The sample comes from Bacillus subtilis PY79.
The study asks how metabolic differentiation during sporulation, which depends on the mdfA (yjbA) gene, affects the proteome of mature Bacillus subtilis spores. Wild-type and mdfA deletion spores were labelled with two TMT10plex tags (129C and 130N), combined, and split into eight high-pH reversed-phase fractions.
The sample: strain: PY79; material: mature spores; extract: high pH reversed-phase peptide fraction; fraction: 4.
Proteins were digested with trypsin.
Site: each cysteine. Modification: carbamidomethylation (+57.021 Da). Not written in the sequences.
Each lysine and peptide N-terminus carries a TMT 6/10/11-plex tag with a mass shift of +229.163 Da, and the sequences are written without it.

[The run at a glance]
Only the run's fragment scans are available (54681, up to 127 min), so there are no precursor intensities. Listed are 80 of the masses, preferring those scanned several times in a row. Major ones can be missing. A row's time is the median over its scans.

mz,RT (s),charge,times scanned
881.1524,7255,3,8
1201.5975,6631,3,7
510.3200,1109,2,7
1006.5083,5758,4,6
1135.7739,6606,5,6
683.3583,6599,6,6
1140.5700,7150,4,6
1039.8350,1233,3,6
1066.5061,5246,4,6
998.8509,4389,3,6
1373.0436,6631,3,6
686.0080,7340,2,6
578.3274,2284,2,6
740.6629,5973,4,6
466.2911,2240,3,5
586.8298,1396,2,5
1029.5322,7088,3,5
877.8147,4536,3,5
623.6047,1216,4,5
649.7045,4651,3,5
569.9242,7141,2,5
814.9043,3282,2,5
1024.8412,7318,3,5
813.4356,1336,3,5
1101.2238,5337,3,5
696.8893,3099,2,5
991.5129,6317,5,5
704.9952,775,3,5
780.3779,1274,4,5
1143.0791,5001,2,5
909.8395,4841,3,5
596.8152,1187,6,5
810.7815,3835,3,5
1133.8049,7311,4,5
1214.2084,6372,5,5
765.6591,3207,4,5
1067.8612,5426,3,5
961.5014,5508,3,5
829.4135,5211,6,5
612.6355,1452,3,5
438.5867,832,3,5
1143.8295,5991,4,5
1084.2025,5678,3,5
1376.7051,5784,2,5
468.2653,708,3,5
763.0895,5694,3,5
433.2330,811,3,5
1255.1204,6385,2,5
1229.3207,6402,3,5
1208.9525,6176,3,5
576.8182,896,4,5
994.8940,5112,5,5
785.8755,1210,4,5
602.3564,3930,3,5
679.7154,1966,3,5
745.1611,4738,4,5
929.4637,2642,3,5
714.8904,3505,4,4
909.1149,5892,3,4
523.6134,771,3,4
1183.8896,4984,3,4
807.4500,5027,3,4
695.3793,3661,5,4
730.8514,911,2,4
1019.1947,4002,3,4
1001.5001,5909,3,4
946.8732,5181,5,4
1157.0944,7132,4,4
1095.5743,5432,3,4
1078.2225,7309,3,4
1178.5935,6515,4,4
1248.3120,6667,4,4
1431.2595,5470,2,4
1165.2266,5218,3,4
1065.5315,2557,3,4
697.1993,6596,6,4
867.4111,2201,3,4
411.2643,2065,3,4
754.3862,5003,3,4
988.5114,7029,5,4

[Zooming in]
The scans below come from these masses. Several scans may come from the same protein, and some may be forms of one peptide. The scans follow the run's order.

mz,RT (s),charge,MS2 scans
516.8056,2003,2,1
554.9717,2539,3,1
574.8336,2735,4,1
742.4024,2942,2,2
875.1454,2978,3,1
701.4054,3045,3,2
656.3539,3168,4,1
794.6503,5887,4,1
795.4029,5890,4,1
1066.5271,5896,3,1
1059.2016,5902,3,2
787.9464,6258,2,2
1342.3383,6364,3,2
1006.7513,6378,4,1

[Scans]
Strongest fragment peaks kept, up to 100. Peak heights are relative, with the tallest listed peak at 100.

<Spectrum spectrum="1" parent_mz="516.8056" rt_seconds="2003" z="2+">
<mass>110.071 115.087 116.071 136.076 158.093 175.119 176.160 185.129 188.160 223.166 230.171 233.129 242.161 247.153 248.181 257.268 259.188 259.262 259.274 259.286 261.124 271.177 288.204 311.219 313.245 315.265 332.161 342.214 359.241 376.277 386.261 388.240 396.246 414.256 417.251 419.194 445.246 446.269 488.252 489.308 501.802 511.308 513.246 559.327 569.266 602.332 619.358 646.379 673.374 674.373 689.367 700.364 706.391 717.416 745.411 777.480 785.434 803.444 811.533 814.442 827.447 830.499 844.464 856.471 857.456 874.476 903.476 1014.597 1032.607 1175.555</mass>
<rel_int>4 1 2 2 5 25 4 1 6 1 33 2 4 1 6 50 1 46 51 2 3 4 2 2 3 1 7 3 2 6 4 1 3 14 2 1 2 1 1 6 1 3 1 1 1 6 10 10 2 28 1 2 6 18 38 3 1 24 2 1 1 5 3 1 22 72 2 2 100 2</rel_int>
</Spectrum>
Ranking:
1. PSPYAIR: 99%
Peak annotations: 175.119 is y1, 288.204 is y2, 359.241 is y3, 619.358 is y5, 706.391 is y6, 414.256 is b2, 511.308 is b3, 674.373 is b4, 745.411 is b5, 158.093 is y1-NH3, 271.177 is y2-NH3, 342.214 is y3-NH3, 602.332 is y5-NH3, 689.367 is y6-NH3, 396.246 is b2-H2O, 386.261 is a2, 646.379 is a4, 717.416 is a5, 1032.607 is precursor, 332.161 is PYA internal, 419.194 is SPYA internal, 445.246 is PYAI internal, 136.076 is imm. Y, 230.171 is cleaved tag

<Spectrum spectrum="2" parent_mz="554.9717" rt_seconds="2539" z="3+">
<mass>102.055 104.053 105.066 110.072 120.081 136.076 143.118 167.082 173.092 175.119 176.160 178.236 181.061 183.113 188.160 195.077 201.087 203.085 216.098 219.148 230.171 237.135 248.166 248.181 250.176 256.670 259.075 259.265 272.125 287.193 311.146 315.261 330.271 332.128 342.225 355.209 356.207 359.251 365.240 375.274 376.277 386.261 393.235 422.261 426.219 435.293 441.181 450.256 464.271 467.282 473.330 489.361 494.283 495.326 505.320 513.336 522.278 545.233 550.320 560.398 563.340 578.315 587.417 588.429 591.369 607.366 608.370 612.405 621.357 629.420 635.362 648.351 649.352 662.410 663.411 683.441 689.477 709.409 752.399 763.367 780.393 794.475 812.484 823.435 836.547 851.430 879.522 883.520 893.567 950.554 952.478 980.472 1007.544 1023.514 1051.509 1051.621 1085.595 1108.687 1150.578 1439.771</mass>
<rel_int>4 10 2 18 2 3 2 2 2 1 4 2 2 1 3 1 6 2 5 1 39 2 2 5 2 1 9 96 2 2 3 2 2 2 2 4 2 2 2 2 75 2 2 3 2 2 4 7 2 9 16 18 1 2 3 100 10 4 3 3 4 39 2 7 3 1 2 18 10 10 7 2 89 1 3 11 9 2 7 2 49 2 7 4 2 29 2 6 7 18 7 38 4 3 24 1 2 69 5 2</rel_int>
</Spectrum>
Ranking:
1. GYQAMAEAVHK: 99%
Peak annotations: 376.277 is y1, 513.336 is y2, 612.405 is y3, 683.441 is y4, 342.225 is y4^2, 812.484 is y5, 883.520 is y6, 1085.595 is y8, 287.193 is b1, 450.256 is b2, 578.315 is b3, 649.352 is b4, 780.393 is b5, 851.430 is b6, 980.472 is b7, 1051.509 is b8, 1150.578 is b9, 359.251 is y1-NH3, 495.326 is y2-H2O, 794.475 is y5-H2O, 763.367 is b5-NH3, 422.261 is a2, 550.320 is a3, 621.357 is a4, 752.399 is a5, 823.435 is a6, 952.478 is a7, 1023.514 is a8, 173.092 is AE-CO internal, 201.087 is AE internal, 203.085 is AM internal, 237.135 is VH internal, 272.125 is AEA internal, 332.128 is MAE internal, 102.055 is imm. E, 104.053 is imm. M, 110.072 is imm. H, 136.076 is imm. Y, 230.171 is cleaved tag

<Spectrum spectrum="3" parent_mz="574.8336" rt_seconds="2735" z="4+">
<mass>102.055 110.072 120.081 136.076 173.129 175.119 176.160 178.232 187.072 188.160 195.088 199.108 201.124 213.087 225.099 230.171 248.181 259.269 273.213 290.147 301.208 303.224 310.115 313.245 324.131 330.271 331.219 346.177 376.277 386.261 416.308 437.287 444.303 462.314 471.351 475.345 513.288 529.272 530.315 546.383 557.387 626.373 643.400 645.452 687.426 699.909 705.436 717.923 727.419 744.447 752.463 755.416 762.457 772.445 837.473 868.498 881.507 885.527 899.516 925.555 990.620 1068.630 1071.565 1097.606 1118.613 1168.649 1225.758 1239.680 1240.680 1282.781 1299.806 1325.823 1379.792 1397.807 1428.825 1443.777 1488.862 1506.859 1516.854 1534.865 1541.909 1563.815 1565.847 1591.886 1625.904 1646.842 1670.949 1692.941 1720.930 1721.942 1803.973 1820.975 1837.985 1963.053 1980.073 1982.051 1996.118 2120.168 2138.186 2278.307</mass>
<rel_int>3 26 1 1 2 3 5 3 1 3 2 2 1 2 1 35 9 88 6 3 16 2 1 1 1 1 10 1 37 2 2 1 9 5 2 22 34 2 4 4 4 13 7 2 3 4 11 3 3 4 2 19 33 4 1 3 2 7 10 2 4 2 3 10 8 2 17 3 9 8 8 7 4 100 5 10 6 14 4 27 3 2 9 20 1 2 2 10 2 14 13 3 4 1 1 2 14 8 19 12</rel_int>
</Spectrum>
Ranking:
1. APDLELKGDHGETVK: 99%
Peak annotations: 376.277 is y1, 475.345 is y2, 705.436 is y4, 762.457 is y5, 899.516 is y6, 1071.565 is y8, 1428.825 is y9, 1541.909 is y10, 1670.949 is y11, 1996.118 is y14, 301.208 is b1, 513.288 is b3, 626.373 is b4, 755.416 is b5, 868.498 is b6, 1225.758 is b7, 1282.781 is b8, 1397.807 is b9, 1534.865 is b10, 1591.886 is b11, 1720.930 is b12, 687.426 is y4-H2O, 744.447 is y5-H2O, 881.507 is y6-H2O, 1379.792 is b9-H2O, 1516.854 is b10-H2O, 1803.973 is b13-H2O, 273.213 is a1, 727.419 is a5, 1692.941 is a12, 173.129 is TV-CO internal, 187.072 is GE internal, 195.088 is HG internal, 201.124 is TV internal, 213.087 is PD internal, 310.115 is GDH internal, 324.131 is HGE internal, 471.351 is LK internal, 530.315 is KGD internal, 643.400 is LKGD internal, 925.555 is PDLELK internal, 102.055 is imm. E, 110.072 is imm. H, 230.171 is cleaved tag

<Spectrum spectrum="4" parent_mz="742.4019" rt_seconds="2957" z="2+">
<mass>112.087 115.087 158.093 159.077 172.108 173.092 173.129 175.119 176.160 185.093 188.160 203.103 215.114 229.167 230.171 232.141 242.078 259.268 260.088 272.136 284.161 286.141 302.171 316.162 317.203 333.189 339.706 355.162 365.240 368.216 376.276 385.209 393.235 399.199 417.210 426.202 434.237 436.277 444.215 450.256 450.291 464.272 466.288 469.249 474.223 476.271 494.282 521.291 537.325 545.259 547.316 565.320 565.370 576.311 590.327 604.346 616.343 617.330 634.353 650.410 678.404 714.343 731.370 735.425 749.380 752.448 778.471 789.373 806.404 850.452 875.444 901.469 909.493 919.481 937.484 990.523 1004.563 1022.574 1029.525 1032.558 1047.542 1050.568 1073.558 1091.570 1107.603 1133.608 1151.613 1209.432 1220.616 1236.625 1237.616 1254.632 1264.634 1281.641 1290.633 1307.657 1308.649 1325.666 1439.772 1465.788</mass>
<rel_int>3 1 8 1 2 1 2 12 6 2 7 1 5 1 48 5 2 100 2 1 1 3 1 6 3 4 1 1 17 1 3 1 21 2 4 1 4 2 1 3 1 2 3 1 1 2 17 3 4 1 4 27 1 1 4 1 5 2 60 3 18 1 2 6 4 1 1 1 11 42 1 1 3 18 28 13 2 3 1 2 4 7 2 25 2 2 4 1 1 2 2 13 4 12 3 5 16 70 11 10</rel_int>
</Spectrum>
Ranking:
1. YTALGDSLTTGR: 99%
Peak annotations: 175.119 is y1, 232.141 is y2, 333.189 is y3, 434.237 is y4, 547.316 is y5, 634.353 is y6, 749.380 is y7, 806.404 is y8, 919.481 is y9, 990.523 is y10, 1091.570 is y11, 393.235 is b1, 494.282 is b2, 565.320 is b3, 678.404 is b4, 735.425 is b5, 850.452 is b6, 937.484 is b7, 1050.568 is b8, 1151.613 is b9, 158.093 is y1-NH3, 215.114 is y2-NH3, 316.162 is y3-NH3, 417.210 is y4-NH3, 616.343 is y6-H2O, 617.330 is y6-NH3, 731.370 is y7-H2O, 789.373 is y8-NH3, 901.469 is y9-H2O, 1073.558 is y11-H2O, 476.271 is b2-H2O, 1032.558 is b8-H2O, 1133.608 is b9-H2O, 365.240 is a1, 466.288 is a2, 537.325 is a3, 650.410 is a4, 909.493 is a7, 1022.574 is a8, 159.077 is TG internal, 173.092 is TA internal, 185.093 is TT-H2O internal, 203.103 is TT internal, 242.078 is GDS-H2O internal, 260.088 is GDS internal, 284.161 is SLT-H2O internal, 286.141 is LGD internal, 302.171 is SLT internal, 112.087 is imm. R-NH3, 230.171 is cleaved tag

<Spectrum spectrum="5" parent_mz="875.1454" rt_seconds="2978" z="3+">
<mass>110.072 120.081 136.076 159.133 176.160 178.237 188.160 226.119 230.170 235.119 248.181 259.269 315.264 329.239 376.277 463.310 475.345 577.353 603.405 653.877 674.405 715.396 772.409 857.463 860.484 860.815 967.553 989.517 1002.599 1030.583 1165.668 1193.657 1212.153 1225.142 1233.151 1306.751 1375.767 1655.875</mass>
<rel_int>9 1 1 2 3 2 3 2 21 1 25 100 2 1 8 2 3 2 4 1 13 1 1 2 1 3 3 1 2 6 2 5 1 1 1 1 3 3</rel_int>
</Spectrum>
Ranking:
1. GKEQEYLSFDGVHPNSK selected as M+1: 99%
Peak annotations: 376.277 is y1, 463.310 is y2, 577.353 is y3, 674.405 is y4, 967.553 is y7, 715.396 is y11^2, 1193.657 is b6, 1306.751 is b7, 653.877 is b7^2, 1655.875 is b10, 1375.767 is b8-H2O, 1165.668 is a6, 110.072 is imm. H, 120.081 is imm. F, 136.076 is imm. Y, 230.170 is cleaved tag

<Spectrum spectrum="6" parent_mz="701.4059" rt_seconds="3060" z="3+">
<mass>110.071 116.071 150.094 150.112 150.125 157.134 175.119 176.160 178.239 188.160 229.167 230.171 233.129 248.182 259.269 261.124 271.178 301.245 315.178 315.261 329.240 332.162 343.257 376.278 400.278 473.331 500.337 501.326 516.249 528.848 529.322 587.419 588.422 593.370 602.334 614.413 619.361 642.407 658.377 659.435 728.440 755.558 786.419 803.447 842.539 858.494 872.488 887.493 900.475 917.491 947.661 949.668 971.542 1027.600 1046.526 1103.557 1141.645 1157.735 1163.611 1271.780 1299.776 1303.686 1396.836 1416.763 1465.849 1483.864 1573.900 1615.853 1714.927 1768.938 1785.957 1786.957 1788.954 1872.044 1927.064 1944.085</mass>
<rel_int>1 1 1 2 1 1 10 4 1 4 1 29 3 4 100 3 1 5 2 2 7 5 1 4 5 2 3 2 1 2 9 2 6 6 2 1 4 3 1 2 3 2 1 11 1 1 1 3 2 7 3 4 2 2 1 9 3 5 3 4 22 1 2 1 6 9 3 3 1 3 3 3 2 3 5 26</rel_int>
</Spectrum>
Against scan 1, the neutral mass is about 1069.60 Da heavier. The peaks in common include that scan's y1 and y5. Moved by the same mass: scan 1's b2 to 1483.864 (b10 here).
Ranking:
1. VAEIKGENPSPYAIR: 99%
Peak annotations: 175.119 is y1, 619.361 is y5, 803.447 is y7, 917.491 is y8, 1046.526 is y9, 1103.557 is y10, 1573.900 is y12, 887.493 is y14^2, 329.240 is b1, 400.278 is b2, 529.322 is b3, 642.407 is b4, 500.337 is b5^2, 528.848 is b6^2, 593.370 is b7^2, 1299.776 is b8, 1396.836 is b9, 1483.864 is b10, 872.488 is b12^2, 271.178 is y2-NH3, 602.334 is y5-NH3, 786.419 is y7-NH3, 1465.849 is b10-H2O, 301.245 is a1, 501.326 is a3, 614.413 is a4, 1271.780 is a8, 332.162 is PYA internal, 516.249 is PSPYA internal, 658.377 is KGEN internal, 230.171 is cleaved tag

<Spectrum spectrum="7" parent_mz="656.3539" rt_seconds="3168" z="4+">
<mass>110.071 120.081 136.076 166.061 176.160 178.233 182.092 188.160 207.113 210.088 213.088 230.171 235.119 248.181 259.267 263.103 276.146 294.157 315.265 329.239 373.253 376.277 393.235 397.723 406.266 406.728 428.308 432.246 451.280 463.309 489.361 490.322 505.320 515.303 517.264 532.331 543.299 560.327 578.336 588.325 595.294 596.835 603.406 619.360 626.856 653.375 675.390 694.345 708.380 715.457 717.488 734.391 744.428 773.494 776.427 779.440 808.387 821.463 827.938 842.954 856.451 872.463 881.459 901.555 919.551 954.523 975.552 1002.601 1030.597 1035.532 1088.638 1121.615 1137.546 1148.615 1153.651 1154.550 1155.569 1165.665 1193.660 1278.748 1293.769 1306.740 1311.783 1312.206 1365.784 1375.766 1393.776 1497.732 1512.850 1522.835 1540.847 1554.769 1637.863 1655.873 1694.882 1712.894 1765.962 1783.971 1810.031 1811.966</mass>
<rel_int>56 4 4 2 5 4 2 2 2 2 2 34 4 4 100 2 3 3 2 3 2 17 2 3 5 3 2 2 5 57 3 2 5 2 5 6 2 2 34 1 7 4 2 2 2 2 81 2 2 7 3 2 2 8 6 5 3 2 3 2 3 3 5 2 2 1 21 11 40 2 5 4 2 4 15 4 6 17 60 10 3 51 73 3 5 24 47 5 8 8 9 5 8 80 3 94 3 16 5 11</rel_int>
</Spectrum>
Ranking:
1. GKEQEYLSFDGVHPNSK: 90%
Peak annotations: 376.277 is y1, 463.309 is y2, 773.494 is b3, 901.555 is b4, 451.280 is b4^2, 1030.597 is b5, 1193.660 is b6, 1306.740 is b7, 1393.776 is b8, 1540.847 is b9, 1655.873 is b10, 1712.894 is b11, 1811.966 is b12, 560.327 is y3-NH3, 397.723 is y5-NH3^2, 588.325 is b6-H2O^2, 1375.766 is b8-H2O, 1522.835 is b9-H2O, 1637.863 is b10-H2O, 1694.882 is b11-H2O, 1002.601 is a5, 1165.665 is a6, 1278.748 is a7, 1365.784 is a8, 1512.850 is a9, 1783.971 is a12, 235.119 is HP internal, 263.103 is FD internal, 294.157 is GVH internal, 110.071 is imm. H, 120.081 is imm. F, 136.076 is imm. Y, 230.171 is cleaved tag

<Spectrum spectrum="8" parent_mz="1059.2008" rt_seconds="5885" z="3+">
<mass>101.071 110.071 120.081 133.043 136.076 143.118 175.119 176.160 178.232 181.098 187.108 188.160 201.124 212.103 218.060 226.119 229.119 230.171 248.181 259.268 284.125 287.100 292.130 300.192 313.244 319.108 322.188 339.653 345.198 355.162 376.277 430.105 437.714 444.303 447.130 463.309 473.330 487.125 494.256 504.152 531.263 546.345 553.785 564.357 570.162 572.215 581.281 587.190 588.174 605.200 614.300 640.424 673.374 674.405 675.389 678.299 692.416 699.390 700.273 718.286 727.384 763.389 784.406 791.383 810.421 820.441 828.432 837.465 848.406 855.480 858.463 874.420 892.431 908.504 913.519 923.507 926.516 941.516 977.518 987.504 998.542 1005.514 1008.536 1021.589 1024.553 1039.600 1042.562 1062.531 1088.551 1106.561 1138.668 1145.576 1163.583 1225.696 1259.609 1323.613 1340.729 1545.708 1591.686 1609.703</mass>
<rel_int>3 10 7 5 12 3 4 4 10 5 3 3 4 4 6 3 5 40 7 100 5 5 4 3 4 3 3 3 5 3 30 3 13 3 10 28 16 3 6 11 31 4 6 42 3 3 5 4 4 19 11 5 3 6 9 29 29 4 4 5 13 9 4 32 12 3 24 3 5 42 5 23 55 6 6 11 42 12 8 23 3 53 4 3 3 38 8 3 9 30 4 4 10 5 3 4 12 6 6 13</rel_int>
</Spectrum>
Ranking:
1. DADM[Oxidation]ITITGCGNDLIDSVLAYQTSK: 99%
Peak annotations: 376.277 is y1, 463.309 is y2, 564.357 is y3, 692.416 is y4, 855.480 is y5, 926.516 is y6, 1039.600 is y7, 1138.668 is y8, 1225.696 is y9, 1340.729 is y10, 345.198 is b1, 531.263 is b3, 678.299 is b4, 791.383 is b5, 892.431 is b6, 1005.514 is b7, 1106.561 is b8, 1163.583 is b9, 1323.613 is b10, 1609.703 is b13, 546.345 is y3-H2O, 674.405 is y4-H2O, 675.389 is y4-NH3, 837.465 is y5-H2O, 908.504 is y6-H2O, 1021.589 is y7-H2O, 614.300 is b4-CH4SO, 727.384 is b5-CH4SO, 828.432 is b6-CH4SO, 874.420 is b6-H2O, 941.516 is b7-CH4SO, 987.504 is b7-H2O, 1042.562 is b8-CH4SO, 1088.551 is b8-H2O, 1145.576 is b9-H2O, 1259.609 is b10-CH4SO, 1545.708 is b13-CH4SO, 1591.686 is b13-H2O, 763.389 is a5, 977.518 is a7, 187.108 is SV internal, 201.124 is DL-CO internal, 218.060 is GC internal, 229.119 is DL internal, 287.100 is GND internal, 292.130 is YQ internal, 300.192 is SVL internal, 319.108 is TGC internal, 447.130 is CGND internal, 101.071 is imm. Q, 133.043 is imm. C(cam), 136.076 is imm. Y, 230.171 is cleaved tag

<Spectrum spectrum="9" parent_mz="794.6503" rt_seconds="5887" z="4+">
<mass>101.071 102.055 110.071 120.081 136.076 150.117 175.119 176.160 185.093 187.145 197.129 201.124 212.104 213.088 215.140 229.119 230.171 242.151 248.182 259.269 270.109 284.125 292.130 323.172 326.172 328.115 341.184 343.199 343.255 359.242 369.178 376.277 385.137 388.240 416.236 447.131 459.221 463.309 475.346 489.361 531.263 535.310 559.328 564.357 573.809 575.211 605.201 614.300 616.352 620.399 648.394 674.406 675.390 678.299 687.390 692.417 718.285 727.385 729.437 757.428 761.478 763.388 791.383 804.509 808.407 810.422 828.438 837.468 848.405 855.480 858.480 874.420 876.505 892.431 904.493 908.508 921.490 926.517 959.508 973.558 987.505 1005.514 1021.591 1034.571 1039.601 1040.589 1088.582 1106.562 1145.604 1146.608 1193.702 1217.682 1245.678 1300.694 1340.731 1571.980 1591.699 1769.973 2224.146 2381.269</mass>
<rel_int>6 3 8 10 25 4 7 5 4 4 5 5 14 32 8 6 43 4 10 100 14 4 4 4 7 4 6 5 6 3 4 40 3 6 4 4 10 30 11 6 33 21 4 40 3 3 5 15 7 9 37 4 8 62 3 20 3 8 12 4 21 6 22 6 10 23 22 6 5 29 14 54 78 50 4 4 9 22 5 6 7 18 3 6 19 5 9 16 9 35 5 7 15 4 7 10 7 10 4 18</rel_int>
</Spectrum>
The same neutral mass as scan 8, in a different charge state and at about the same time. Shared peaks include that scan's y1, y2, y3, y4, y5, y6, y7 and y10.
Ranking:
1. DADM[Oxidation]ITITGCGNDLIDSVLAYQTSK: 99%
Peak annotations: 376.277 is y1, 463.309 is y2, 564.357 is y3, 692.417 is y4, 855.480 is y5, 926.517 is y6, 1039.601 is y7, 1340.731 is y10, 416.236 is b2, 531.263 is b3, 678.299 is b4, 791.383 is b5, 892.431 is b6, 1005.514 is b7, 1106.562 is b8, 674.406 is y4-H2O, 675.390 is y4-NH3, 837.468 is y5-H2O, 908.508 is y6-H2O, 1021.591 is y7-H2O, 614.300 is b4-CH4SO, 727.385 is b5-CH4SO, 828.438 is b6-CH4SO, 874.420 is b6-H2O, 987.505 is b7-H2O, 1591.699 is b13-H2O, 388.240 is a2, 763.388 is a5, 447.131 is CGND internal, 101.071 is imm. Q, 136.076 is imm. Y, 230.171 is cleaved tag

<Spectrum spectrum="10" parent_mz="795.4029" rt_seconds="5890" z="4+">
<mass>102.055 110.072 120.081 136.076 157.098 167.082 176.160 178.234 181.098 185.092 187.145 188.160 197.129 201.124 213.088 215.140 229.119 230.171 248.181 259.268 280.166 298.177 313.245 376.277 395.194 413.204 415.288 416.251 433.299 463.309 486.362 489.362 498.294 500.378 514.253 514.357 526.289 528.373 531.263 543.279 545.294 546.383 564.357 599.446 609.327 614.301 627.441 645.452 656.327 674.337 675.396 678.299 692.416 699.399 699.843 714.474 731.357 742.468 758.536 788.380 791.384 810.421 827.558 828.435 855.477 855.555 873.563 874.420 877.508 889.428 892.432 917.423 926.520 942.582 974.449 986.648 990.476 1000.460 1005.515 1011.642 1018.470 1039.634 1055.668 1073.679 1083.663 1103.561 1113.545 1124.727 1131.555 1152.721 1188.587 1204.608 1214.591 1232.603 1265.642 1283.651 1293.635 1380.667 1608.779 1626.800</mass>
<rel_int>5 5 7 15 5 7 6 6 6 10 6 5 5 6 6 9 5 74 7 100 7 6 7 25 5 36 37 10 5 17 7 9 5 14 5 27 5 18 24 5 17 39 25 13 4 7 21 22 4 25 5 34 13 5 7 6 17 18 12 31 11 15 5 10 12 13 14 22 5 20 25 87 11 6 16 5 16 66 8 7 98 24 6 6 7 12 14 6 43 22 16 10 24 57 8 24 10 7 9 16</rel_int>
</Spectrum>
Ranking:
1. DADM[Oxidation]ITITGCGNDLIDSVLAYQTSK selected as M+3: 60%
2. DADM[Oxidation]ITITGCGN[Deamidated]DLIDSVLAYQTSK selected as M+2: 35%
The extra dalton could be deamidation or an isotope peak.
Peak annotations for the leading candidate: 376.277 is y1, 463.309 is y2, 564.357 is y3, 692.416 is y4, 855.477 is y5, 926.520 is y6, 531.263 is b3, 678.299 is b4, 791.384 is b5, 892.432 is b6, 1005.515 is b7, 675.396 is y4-NH3, 614.301 is b4-CH4SO, 828.435 is b6-CH4SO, 874.420 is b6-H2O, 136.076 is imm. Y, 230.171 is cleaved tag

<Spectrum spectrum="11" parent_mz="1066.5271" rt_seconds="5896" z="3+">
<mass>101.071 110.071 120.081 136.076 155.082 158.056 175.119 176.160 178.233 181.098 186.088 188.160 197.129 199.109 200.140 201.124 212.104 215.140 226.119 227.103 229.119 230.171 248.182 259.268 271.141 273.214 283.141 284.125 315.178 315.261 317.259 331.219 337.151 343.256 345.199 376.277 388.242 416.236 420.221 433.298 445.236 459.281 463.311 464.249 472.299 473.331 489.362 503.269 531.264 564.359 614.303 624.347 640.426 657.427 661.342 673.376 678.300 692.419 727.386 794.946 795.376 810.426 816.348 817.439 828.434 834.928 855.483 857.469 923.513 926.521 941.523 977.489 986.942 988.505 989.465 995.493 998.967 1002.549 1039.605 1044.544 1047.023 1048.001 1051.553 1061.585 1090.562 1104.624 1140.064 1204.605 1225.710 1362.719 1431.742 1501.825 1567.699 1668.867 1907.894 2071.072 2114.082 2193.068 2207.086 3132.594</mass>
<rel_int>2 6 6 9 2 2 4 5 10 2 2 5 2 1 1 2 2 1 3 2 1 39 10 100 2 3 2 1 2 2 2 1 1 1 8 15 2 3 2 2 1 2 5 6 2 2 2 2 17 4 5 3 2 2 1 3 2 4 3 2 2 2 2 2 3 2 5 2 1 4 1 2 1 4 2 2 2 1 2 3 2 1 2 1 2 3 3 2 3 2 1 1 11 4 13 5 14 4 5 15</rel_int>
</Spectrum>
Relative to scan 8, the neutral mass is about 21.98 Da heavier. Shared peaks include scan 8's y1, y2, y3, y4, y5, y6, y7 and y9. Shifted by that mass: scan 8's y10 to 1362.719.
Ranking:
1. DADM[Oxidation]ITITGCGNDLIDSVLAYQTSK + a sodium ion in place of a proton (+21.982 Da) (site open): 90%
Peak annotations: 376.277 is y1, 463.311 is y2, 564.359 is y3, 692.419 is y4, 855.483 is y5, 926.521 is y6, 1039.605 is y7, 1225.710 is y9, 1362.719 is y10, 794.946 is y12^2, 2193.068 is y18, 345.199 is b1, 416.236 is b2, 531.264 is b3, 678.300 is b4, 614.303 is b4-CH4SO, 727.386 is b5-CH4SO, 828.434 is b6-CH4SO, 941.523 is b7-CH4SO, 388.242 is a2, 503.269 is a3, 101.071 is imm. Q, 136.076 is imm. Y, 230.171 is cleaved tag

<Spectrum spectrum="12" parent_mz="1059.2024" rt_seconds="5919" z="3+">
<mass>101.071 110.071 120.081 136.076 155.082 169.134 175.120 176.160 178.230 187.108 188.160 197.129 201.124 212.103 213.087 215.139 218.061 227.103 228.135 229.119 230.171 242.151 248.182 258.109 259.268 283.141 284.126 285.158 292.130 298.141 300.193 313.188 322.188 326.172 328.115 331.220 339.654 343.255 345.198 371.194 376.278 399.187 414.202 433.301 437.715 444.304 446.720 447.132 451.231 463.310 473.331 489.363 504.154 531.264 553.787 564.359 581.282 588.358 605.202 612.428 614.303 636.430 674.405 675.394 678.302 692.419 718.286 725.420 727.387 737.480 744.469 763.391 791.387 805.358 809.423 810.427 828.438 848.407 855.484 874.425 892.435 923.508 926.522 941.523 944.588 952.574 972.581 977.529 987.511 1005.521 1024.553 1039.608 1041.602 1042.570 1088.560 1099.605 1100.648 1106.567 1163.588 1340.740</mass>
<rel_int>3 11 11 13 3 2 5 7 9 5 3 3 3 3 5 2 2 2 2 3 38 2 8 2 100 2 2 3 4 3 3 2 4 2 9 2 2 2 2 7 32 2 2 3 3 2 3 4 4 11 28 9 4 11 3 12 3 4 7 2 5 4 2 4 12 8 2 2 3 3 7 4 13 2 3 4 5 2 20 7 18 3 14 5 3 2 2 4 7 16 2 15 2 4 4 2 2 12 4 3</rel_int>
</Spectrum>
The same precursor as scan 8. The peaks in common include that scan's y1, y2, y3, y4, y5, y6, y7 and y10.
Ranking:
1. DADM[Oxidation]ITITGCGNDLIDSVLAYQTSK: 99%
Peak annotations: 376.278 is y1, 463.310 is y2, 564.359 is y3, 692.419 is y4, 855.484 is y5, 926.522 is y6, 1039.608 is y7, 1340.740 is y10, 345.198 is b1, 531.264 is b3, 678.302 is b4, 791.387 is b5, 892.435 is b6, 1005.521 is b7, 1106.567 is b8, 1163.588 is b9, 674.405 is y4-H2O, 675.394 is y4-NH3, 614.303 is b4-CH4SO, 727.387 is b5-CH4SO, 828.438 is b6-CH4SO, 874.425 is b6-H2O, 941.523 is b7-CH4SO, 987.511 is b7-H2O, 1042.570 is b8-CH4SO, 1088.560 is b8-H2O, 763.391 is a5, 977.529 is a7, 300.193 is SVL internal, 447.132 is CGND internal, 101.071 is imm. Q, 136.076 is imm. Y, 230.171 is cleaved tag

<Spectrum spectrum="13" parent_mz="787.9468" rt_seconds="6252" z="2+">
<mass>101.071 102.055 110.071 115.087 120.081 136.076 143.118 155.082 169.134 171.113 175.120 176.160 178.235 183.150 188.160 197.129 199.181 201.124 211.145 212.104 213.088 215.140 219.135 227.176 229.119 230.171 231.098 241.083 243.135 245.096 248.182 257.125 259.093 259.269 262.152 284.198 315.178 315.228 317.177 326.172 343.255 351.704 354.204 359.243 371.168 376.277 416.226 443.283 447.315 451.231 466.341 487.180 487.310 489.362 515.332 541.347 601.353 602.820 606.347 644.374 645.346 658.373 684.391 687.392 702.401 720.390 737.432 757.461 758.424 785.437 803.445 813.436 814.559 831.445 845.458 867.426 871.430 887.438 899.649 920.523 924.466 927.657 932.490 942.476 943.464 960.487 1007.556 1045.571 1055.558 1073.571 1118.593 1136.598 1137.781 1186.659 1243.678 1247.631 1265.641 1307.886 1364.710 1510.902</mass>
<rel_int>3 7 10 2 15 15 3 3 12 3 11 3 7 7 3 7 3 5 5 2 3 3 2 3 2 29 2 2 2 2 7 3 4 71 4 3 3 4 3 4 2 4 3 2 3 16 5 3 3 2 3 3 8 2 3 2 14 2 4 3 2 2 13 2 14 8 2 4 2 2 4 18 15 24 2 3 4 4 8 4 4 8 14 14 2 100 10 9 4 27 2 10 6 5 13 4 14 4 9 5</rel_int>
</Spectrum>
Ranking:
1. SGLNTEEILGLLS: 99%
Peak annotations: 219.135 is y2, 487.310 is b3, 601.353 is b4, 702.401 is b5, 831.445 is b6, 960.487 is b7, 1073.571 is b8, 1186.659 is b9, 1243.678 is b10, 201.124 is y2-H2O, 684.391 is b5-H2O, 813.436 is b6-H2O, 942.476 is b7-H2O, 943.464 is b7-NH3, 1055.558 is b8-H2O, 803.445 is a6, 932.490 is a7, 1045.571 is a8, 284.198 is ILG internal, 102.055 is imm. E, 230.171 is cleaved tag

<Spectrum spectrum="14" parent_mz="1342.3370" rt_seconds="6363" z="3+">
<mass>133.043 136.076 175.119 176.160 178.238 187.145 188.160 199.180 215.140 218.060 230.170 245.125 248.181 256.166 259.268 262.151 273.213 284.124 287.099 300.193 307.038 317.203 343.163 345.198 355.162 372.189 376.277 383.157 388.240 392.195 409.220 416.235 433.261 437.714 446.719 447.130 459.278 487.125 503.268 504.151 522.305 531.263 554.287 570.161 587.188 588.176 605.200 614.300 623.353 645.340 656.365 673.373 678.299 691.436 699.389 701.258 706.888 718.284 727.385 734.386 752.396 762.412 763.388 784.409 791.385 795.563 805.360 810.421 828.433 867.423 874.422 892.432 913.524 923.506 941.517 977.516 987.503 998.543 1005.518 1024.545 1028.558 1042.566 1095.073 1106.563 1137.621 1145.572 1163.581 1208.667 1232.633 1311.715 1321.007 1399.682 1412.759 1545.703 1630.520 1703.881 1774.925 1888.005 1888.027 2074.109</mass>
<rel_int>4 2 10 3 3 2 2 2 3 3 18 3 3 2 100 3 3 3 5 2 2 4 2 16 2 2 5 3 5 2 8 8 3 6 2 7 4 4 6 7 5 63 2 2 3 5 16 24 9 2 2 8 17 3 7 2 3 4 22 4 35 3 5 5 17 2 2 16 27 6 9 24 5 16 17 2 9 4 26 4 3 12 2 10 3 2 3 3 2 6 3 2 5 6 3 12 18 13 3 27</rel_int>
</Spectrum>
Ranking:
1. DADM[Oxidation]ITITGCGNDLIDSVLAYQTSKDETIFSR selected as M+1: 98%
Peak annotations: 175.119 is y1, 262.151 is y2, 409.220 is y3, 522.305 is y4, 623.353 is y5, 752.396 is y6, 867.423 is y7, 1311.715 is y9, 656.365 is y9^2, 1412.759 is y10, 706.888 is y10^2, 1703.881 is y12, 1774.925 is y13, 1888.005 is y14, 2074.109 is y16, 1095.073 is y17^2, 345.198 is b1, 416.235 is b2, 531.263 is b3, 678.299 is b4, 791.385 is b5, 892.432 is b6, 1005.518 is b7, 1106.563 is b8, 1163.581 is b9, 245.125 is y2-NH3, 392.195 is y3-NH3, 734.386 is y6-H2O, 1028.558 is y16-H2O^2, 614.300 is b4-CH4SO, 727.385 is b5-CH4SO, 828.433 is b6-CH4SO, 874.422 is b6-H2O, 941.517 is b7-CH4SO, 987.503 is b7-H2O, 1042.566 is b8-CH4SO, 1145.572 is b9-H2O, 1545.703 is b13-CH4SO, 317.203 is a1, 388.240 is a2, 503.268 is a3, 763.388 is a5, 977.516 is a7, 187.145 is IT-CO internal, 215.140 is IT internal, 218.060 is GC internal, 287.099 is GND internal, 300.193 is SVL internal, 343.163 is NDL internal, 447.130 is CGND internal, 133.043 is imm. C(cam), 136.076 is imm. Y, 230.170 is cleaved tag

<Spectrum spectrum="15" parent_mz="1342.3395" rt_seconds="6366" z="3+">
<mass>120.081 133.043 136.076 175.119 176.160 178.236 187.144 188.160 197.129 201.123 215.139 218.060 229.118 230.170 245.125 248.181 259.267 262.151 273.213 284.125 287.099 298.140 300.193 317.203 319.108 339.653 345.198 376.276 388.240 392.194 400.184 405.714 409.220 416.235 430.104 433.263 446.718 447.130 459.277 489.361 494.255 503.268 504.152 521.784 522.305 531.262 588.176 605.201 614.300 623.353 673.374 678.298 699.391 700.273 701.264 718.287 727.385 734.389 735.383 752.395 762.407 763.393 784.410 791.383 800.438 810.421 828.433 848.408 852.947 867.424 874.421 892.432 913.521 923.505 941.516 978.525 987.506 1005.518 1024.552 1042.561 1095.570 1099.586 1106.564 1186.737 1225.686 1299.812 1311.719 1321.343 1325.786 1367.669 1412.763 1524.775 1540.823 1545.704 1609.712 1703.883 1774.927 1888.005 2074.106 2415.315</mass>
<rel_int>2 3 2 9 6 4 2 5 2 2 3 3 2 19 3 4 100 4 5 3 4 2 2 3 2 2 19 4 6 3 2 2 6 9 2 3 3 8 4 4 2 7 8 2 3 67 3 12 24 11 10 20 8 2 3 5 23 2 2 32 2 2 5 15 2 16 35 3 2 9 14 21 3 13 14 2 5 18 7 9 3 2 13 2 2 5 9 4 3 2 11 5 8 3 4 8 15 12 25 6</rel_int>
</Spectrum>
Ranking:
1. DADM[Oxidation]ITITGCGNDLIDSVLAYQTSKDETIFSR selected as M+1: 99%
Peak annotations: 175.119 is y1, 262.151 is y2, 409.220 is y3, 522.305 is y4, 623.353 is y5, 752.395 is y6, 867.424 is y7, 1311.719 is y9, 1412.763 is y10, 1540.823 is y11, 1703.883 is y12, 1774.927 is y13, 1888.005 is y14, 2074.106 is y16, 2415.315 is y19, 345.198 is b1, 416.235 is b2, 531.262 is b3, 678.298 is b4, 791.383 is b5, 892.432 is b6, 1005.518 is b7, 1106.564 is b8, 1609.712 is b13, 245.125 is y2-NH3, 392.194 is y3-NH3, 734.389 is y6-H2O, 762.407 is y11-NH3^2, 614.300 is b4-CH4SO, 727.385 is b5-CH4SO, 828.433 is b6-CH4SO, 874.421 is b6-H2O, 941.516 is b7-CH4SO, 987.506 is b7-H2O, 1042.561 is b8-CH4SO, 1099.586 is b9-CH4SO, 1545.704 is b13-CH4SO, 317.203 is a1, 388.240 is a2, 503.268 is a3, 763.393 is a5, 187.144 is IT-CO internal, 197.129 is IT-H2O internal, 201.123 is DL-CO internal, 215.139 is IT internal, 218.060 is GC internal, 229.118 is DL internal, 287.099 is GND internal, 300.193 is SVL internal, 319.108 is TGC internal, 400.184 is GNDL internal, 447.130 is CGND internal, 120.081 is imm. F, 133.043 is imm. C(cam), 136.076 is imm. Y, 230.170 is cleaved tag

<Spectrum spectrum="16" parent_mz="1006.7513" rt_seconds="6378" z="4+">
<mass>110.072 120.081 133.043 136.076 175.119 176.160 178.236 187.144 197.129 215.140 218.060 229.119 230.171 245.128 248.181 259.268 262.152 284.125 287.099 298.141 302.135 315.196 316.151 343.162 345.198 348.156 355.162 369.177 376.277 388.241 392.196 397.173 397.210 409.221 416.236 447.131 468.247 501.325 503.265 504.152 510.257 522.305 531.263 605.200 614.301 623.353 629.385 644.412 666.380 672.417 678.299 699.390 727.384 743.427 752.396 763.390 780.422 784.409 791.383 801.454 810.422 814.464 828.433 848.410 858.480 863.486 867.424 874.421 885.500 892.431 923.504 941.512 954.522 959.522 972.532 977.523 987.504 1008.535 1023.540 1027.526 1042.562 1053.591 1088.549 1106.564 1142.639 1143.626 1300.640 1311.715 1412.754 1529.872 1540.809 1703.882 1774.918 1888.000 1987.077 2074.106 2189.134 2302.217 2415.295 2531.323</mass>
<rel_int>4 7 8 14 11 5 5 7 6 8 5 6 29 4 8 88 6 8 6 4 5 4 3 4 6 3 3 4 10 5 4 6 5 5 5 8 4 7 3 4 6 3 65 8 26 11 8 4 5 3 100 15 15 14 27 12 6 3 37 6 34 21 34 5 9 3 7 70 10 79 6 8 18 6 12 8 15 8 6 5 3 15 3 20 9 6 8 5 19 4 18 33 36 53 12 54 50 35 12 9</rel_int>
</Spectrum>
Relative to scan 12, the neutral mass is about 848.39 Da heavier. Shared peaks include scan 12's b1, b3, b4, b5, b6 and b8. Moved by the same mass: scan 12's y2 to 1311.715 (y9 here), y3 to 1412.754 (y10 here), y4 to 1540.809 (y11 here), y5 to 1703.882 (y12 here), y6 to 1774.918 (y13 here).
Ranking:
1. DADM[Oxidation]ITITGCGNDLIDSVLAYQTSKDETIFSR: 99%
Peak annotations: 175.119 is y1, 262.152 is y2, 409.221 is y3, 522.305 is y4, 623.353 is y5, 752.396 is y6, 867.424 is y7, 1311.715 is y9, 1412.754 is y10, 1540.809 is y11, 1703.882 is y12, 1774.918 is y13, 1888.000 is y14, 1987.077 is y15, 2074.106 is y16, 2189.134 is y17, 2302.217 is y18, 2415.295 is y19, 345.198 is b1, 416.236 is b2, 531.263 is b3, 678.299 is b4, 791.383 is b5, 892.431 is b6, 1106.564 is b8, 245.128 is y2-NH3, 392.196 is y3-NH3, 614.301 is b4-CH4SO, 727.384 is b5-CH4SO, 828.433 is b6-CH4SO, 874.421 is b6-H2O, 941.512 is b7-CH4SO, 987.504 is b7-H2O, 1042.562 is b8-CH4SO, 1088.549 is b8-H2O, 388.241 is a2, 503.265 is a3, 763.390 is a5, 187.144 is IT-CO internal, 197.129 is IT-H2O internal, 215.140 is IT internal, 218.060 is GC internal, 229.119 is DL internal, 284.125 is DSV-H2O internal, 287.099 is GND internal, 298.141 is IDS-H2O internal, 302.135 is DSV internal, 316.151 is IDS internal, 343.162 is NDL internal, 447.131 is CGND internal, 120.081 is imm. F, 133.043 is imm. C(cam), 136.076 is imm. Y, 230.171 is cleaved tag

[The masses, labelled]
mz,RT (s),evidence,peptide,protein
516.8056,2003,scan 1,PSPYAIR,lipC
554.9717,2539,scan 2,GYQAMAEAVHK,lipC
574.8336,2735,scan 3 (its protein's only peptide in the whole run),APDLELKGDHGETVK,ygaF (rests on one peptide)
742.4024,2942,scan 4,YTALGDSLTTGR,lipC
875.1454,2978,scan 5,GKEQEYLSFDGVHPNSK selected as M+1,lipC
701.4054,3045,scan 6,VAEIKGENPSPYAIR,lipC
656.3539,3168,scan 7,GKEQEYLSFDGVHPNSK,lipC
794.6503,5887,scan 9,DADM[Oxidation]ITITGCGNDLIDSVLAYQTSK,lipC
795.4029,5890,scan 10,DADM[Oxidation]ITITGCGNDLIDSVLAYQTSK selected as M+3 (uncertain),lipC
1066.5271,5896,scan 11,"DADM[Oxidation]ITITGCGNDLIDSVLAYQTSK, carrying a sodium ion in place of a proton (+21.982 Da) at an undetermined site",lipC
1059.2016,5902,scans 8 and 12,DADM[Oxidation]ITITGCGNDLIDSVLAYQTSK,lipC
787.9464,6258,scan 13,SGLNTEEILGLLS,lipC
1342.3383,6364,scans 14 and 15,DADM[Oxidation]ITITGCGNDLIDSVLAYQTSKDETIFSR selected as M+1,lipC
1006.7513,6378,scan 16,DADM[Oxidation]ITITGCGNDLIDSVLAYQTSKDETIFSR,lipC

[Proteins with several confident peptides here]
- Scans 1, 2, 4, 5, 6, 7, 8, 9, 10, 11, 12, 13, 14, 15 and 16: 8 peptides of Spore germination lipase LipC (lipC, P42969). These scans cover residues 5-16, 49-61, 71-102, 118-132 and 177-204 of its 213 residues.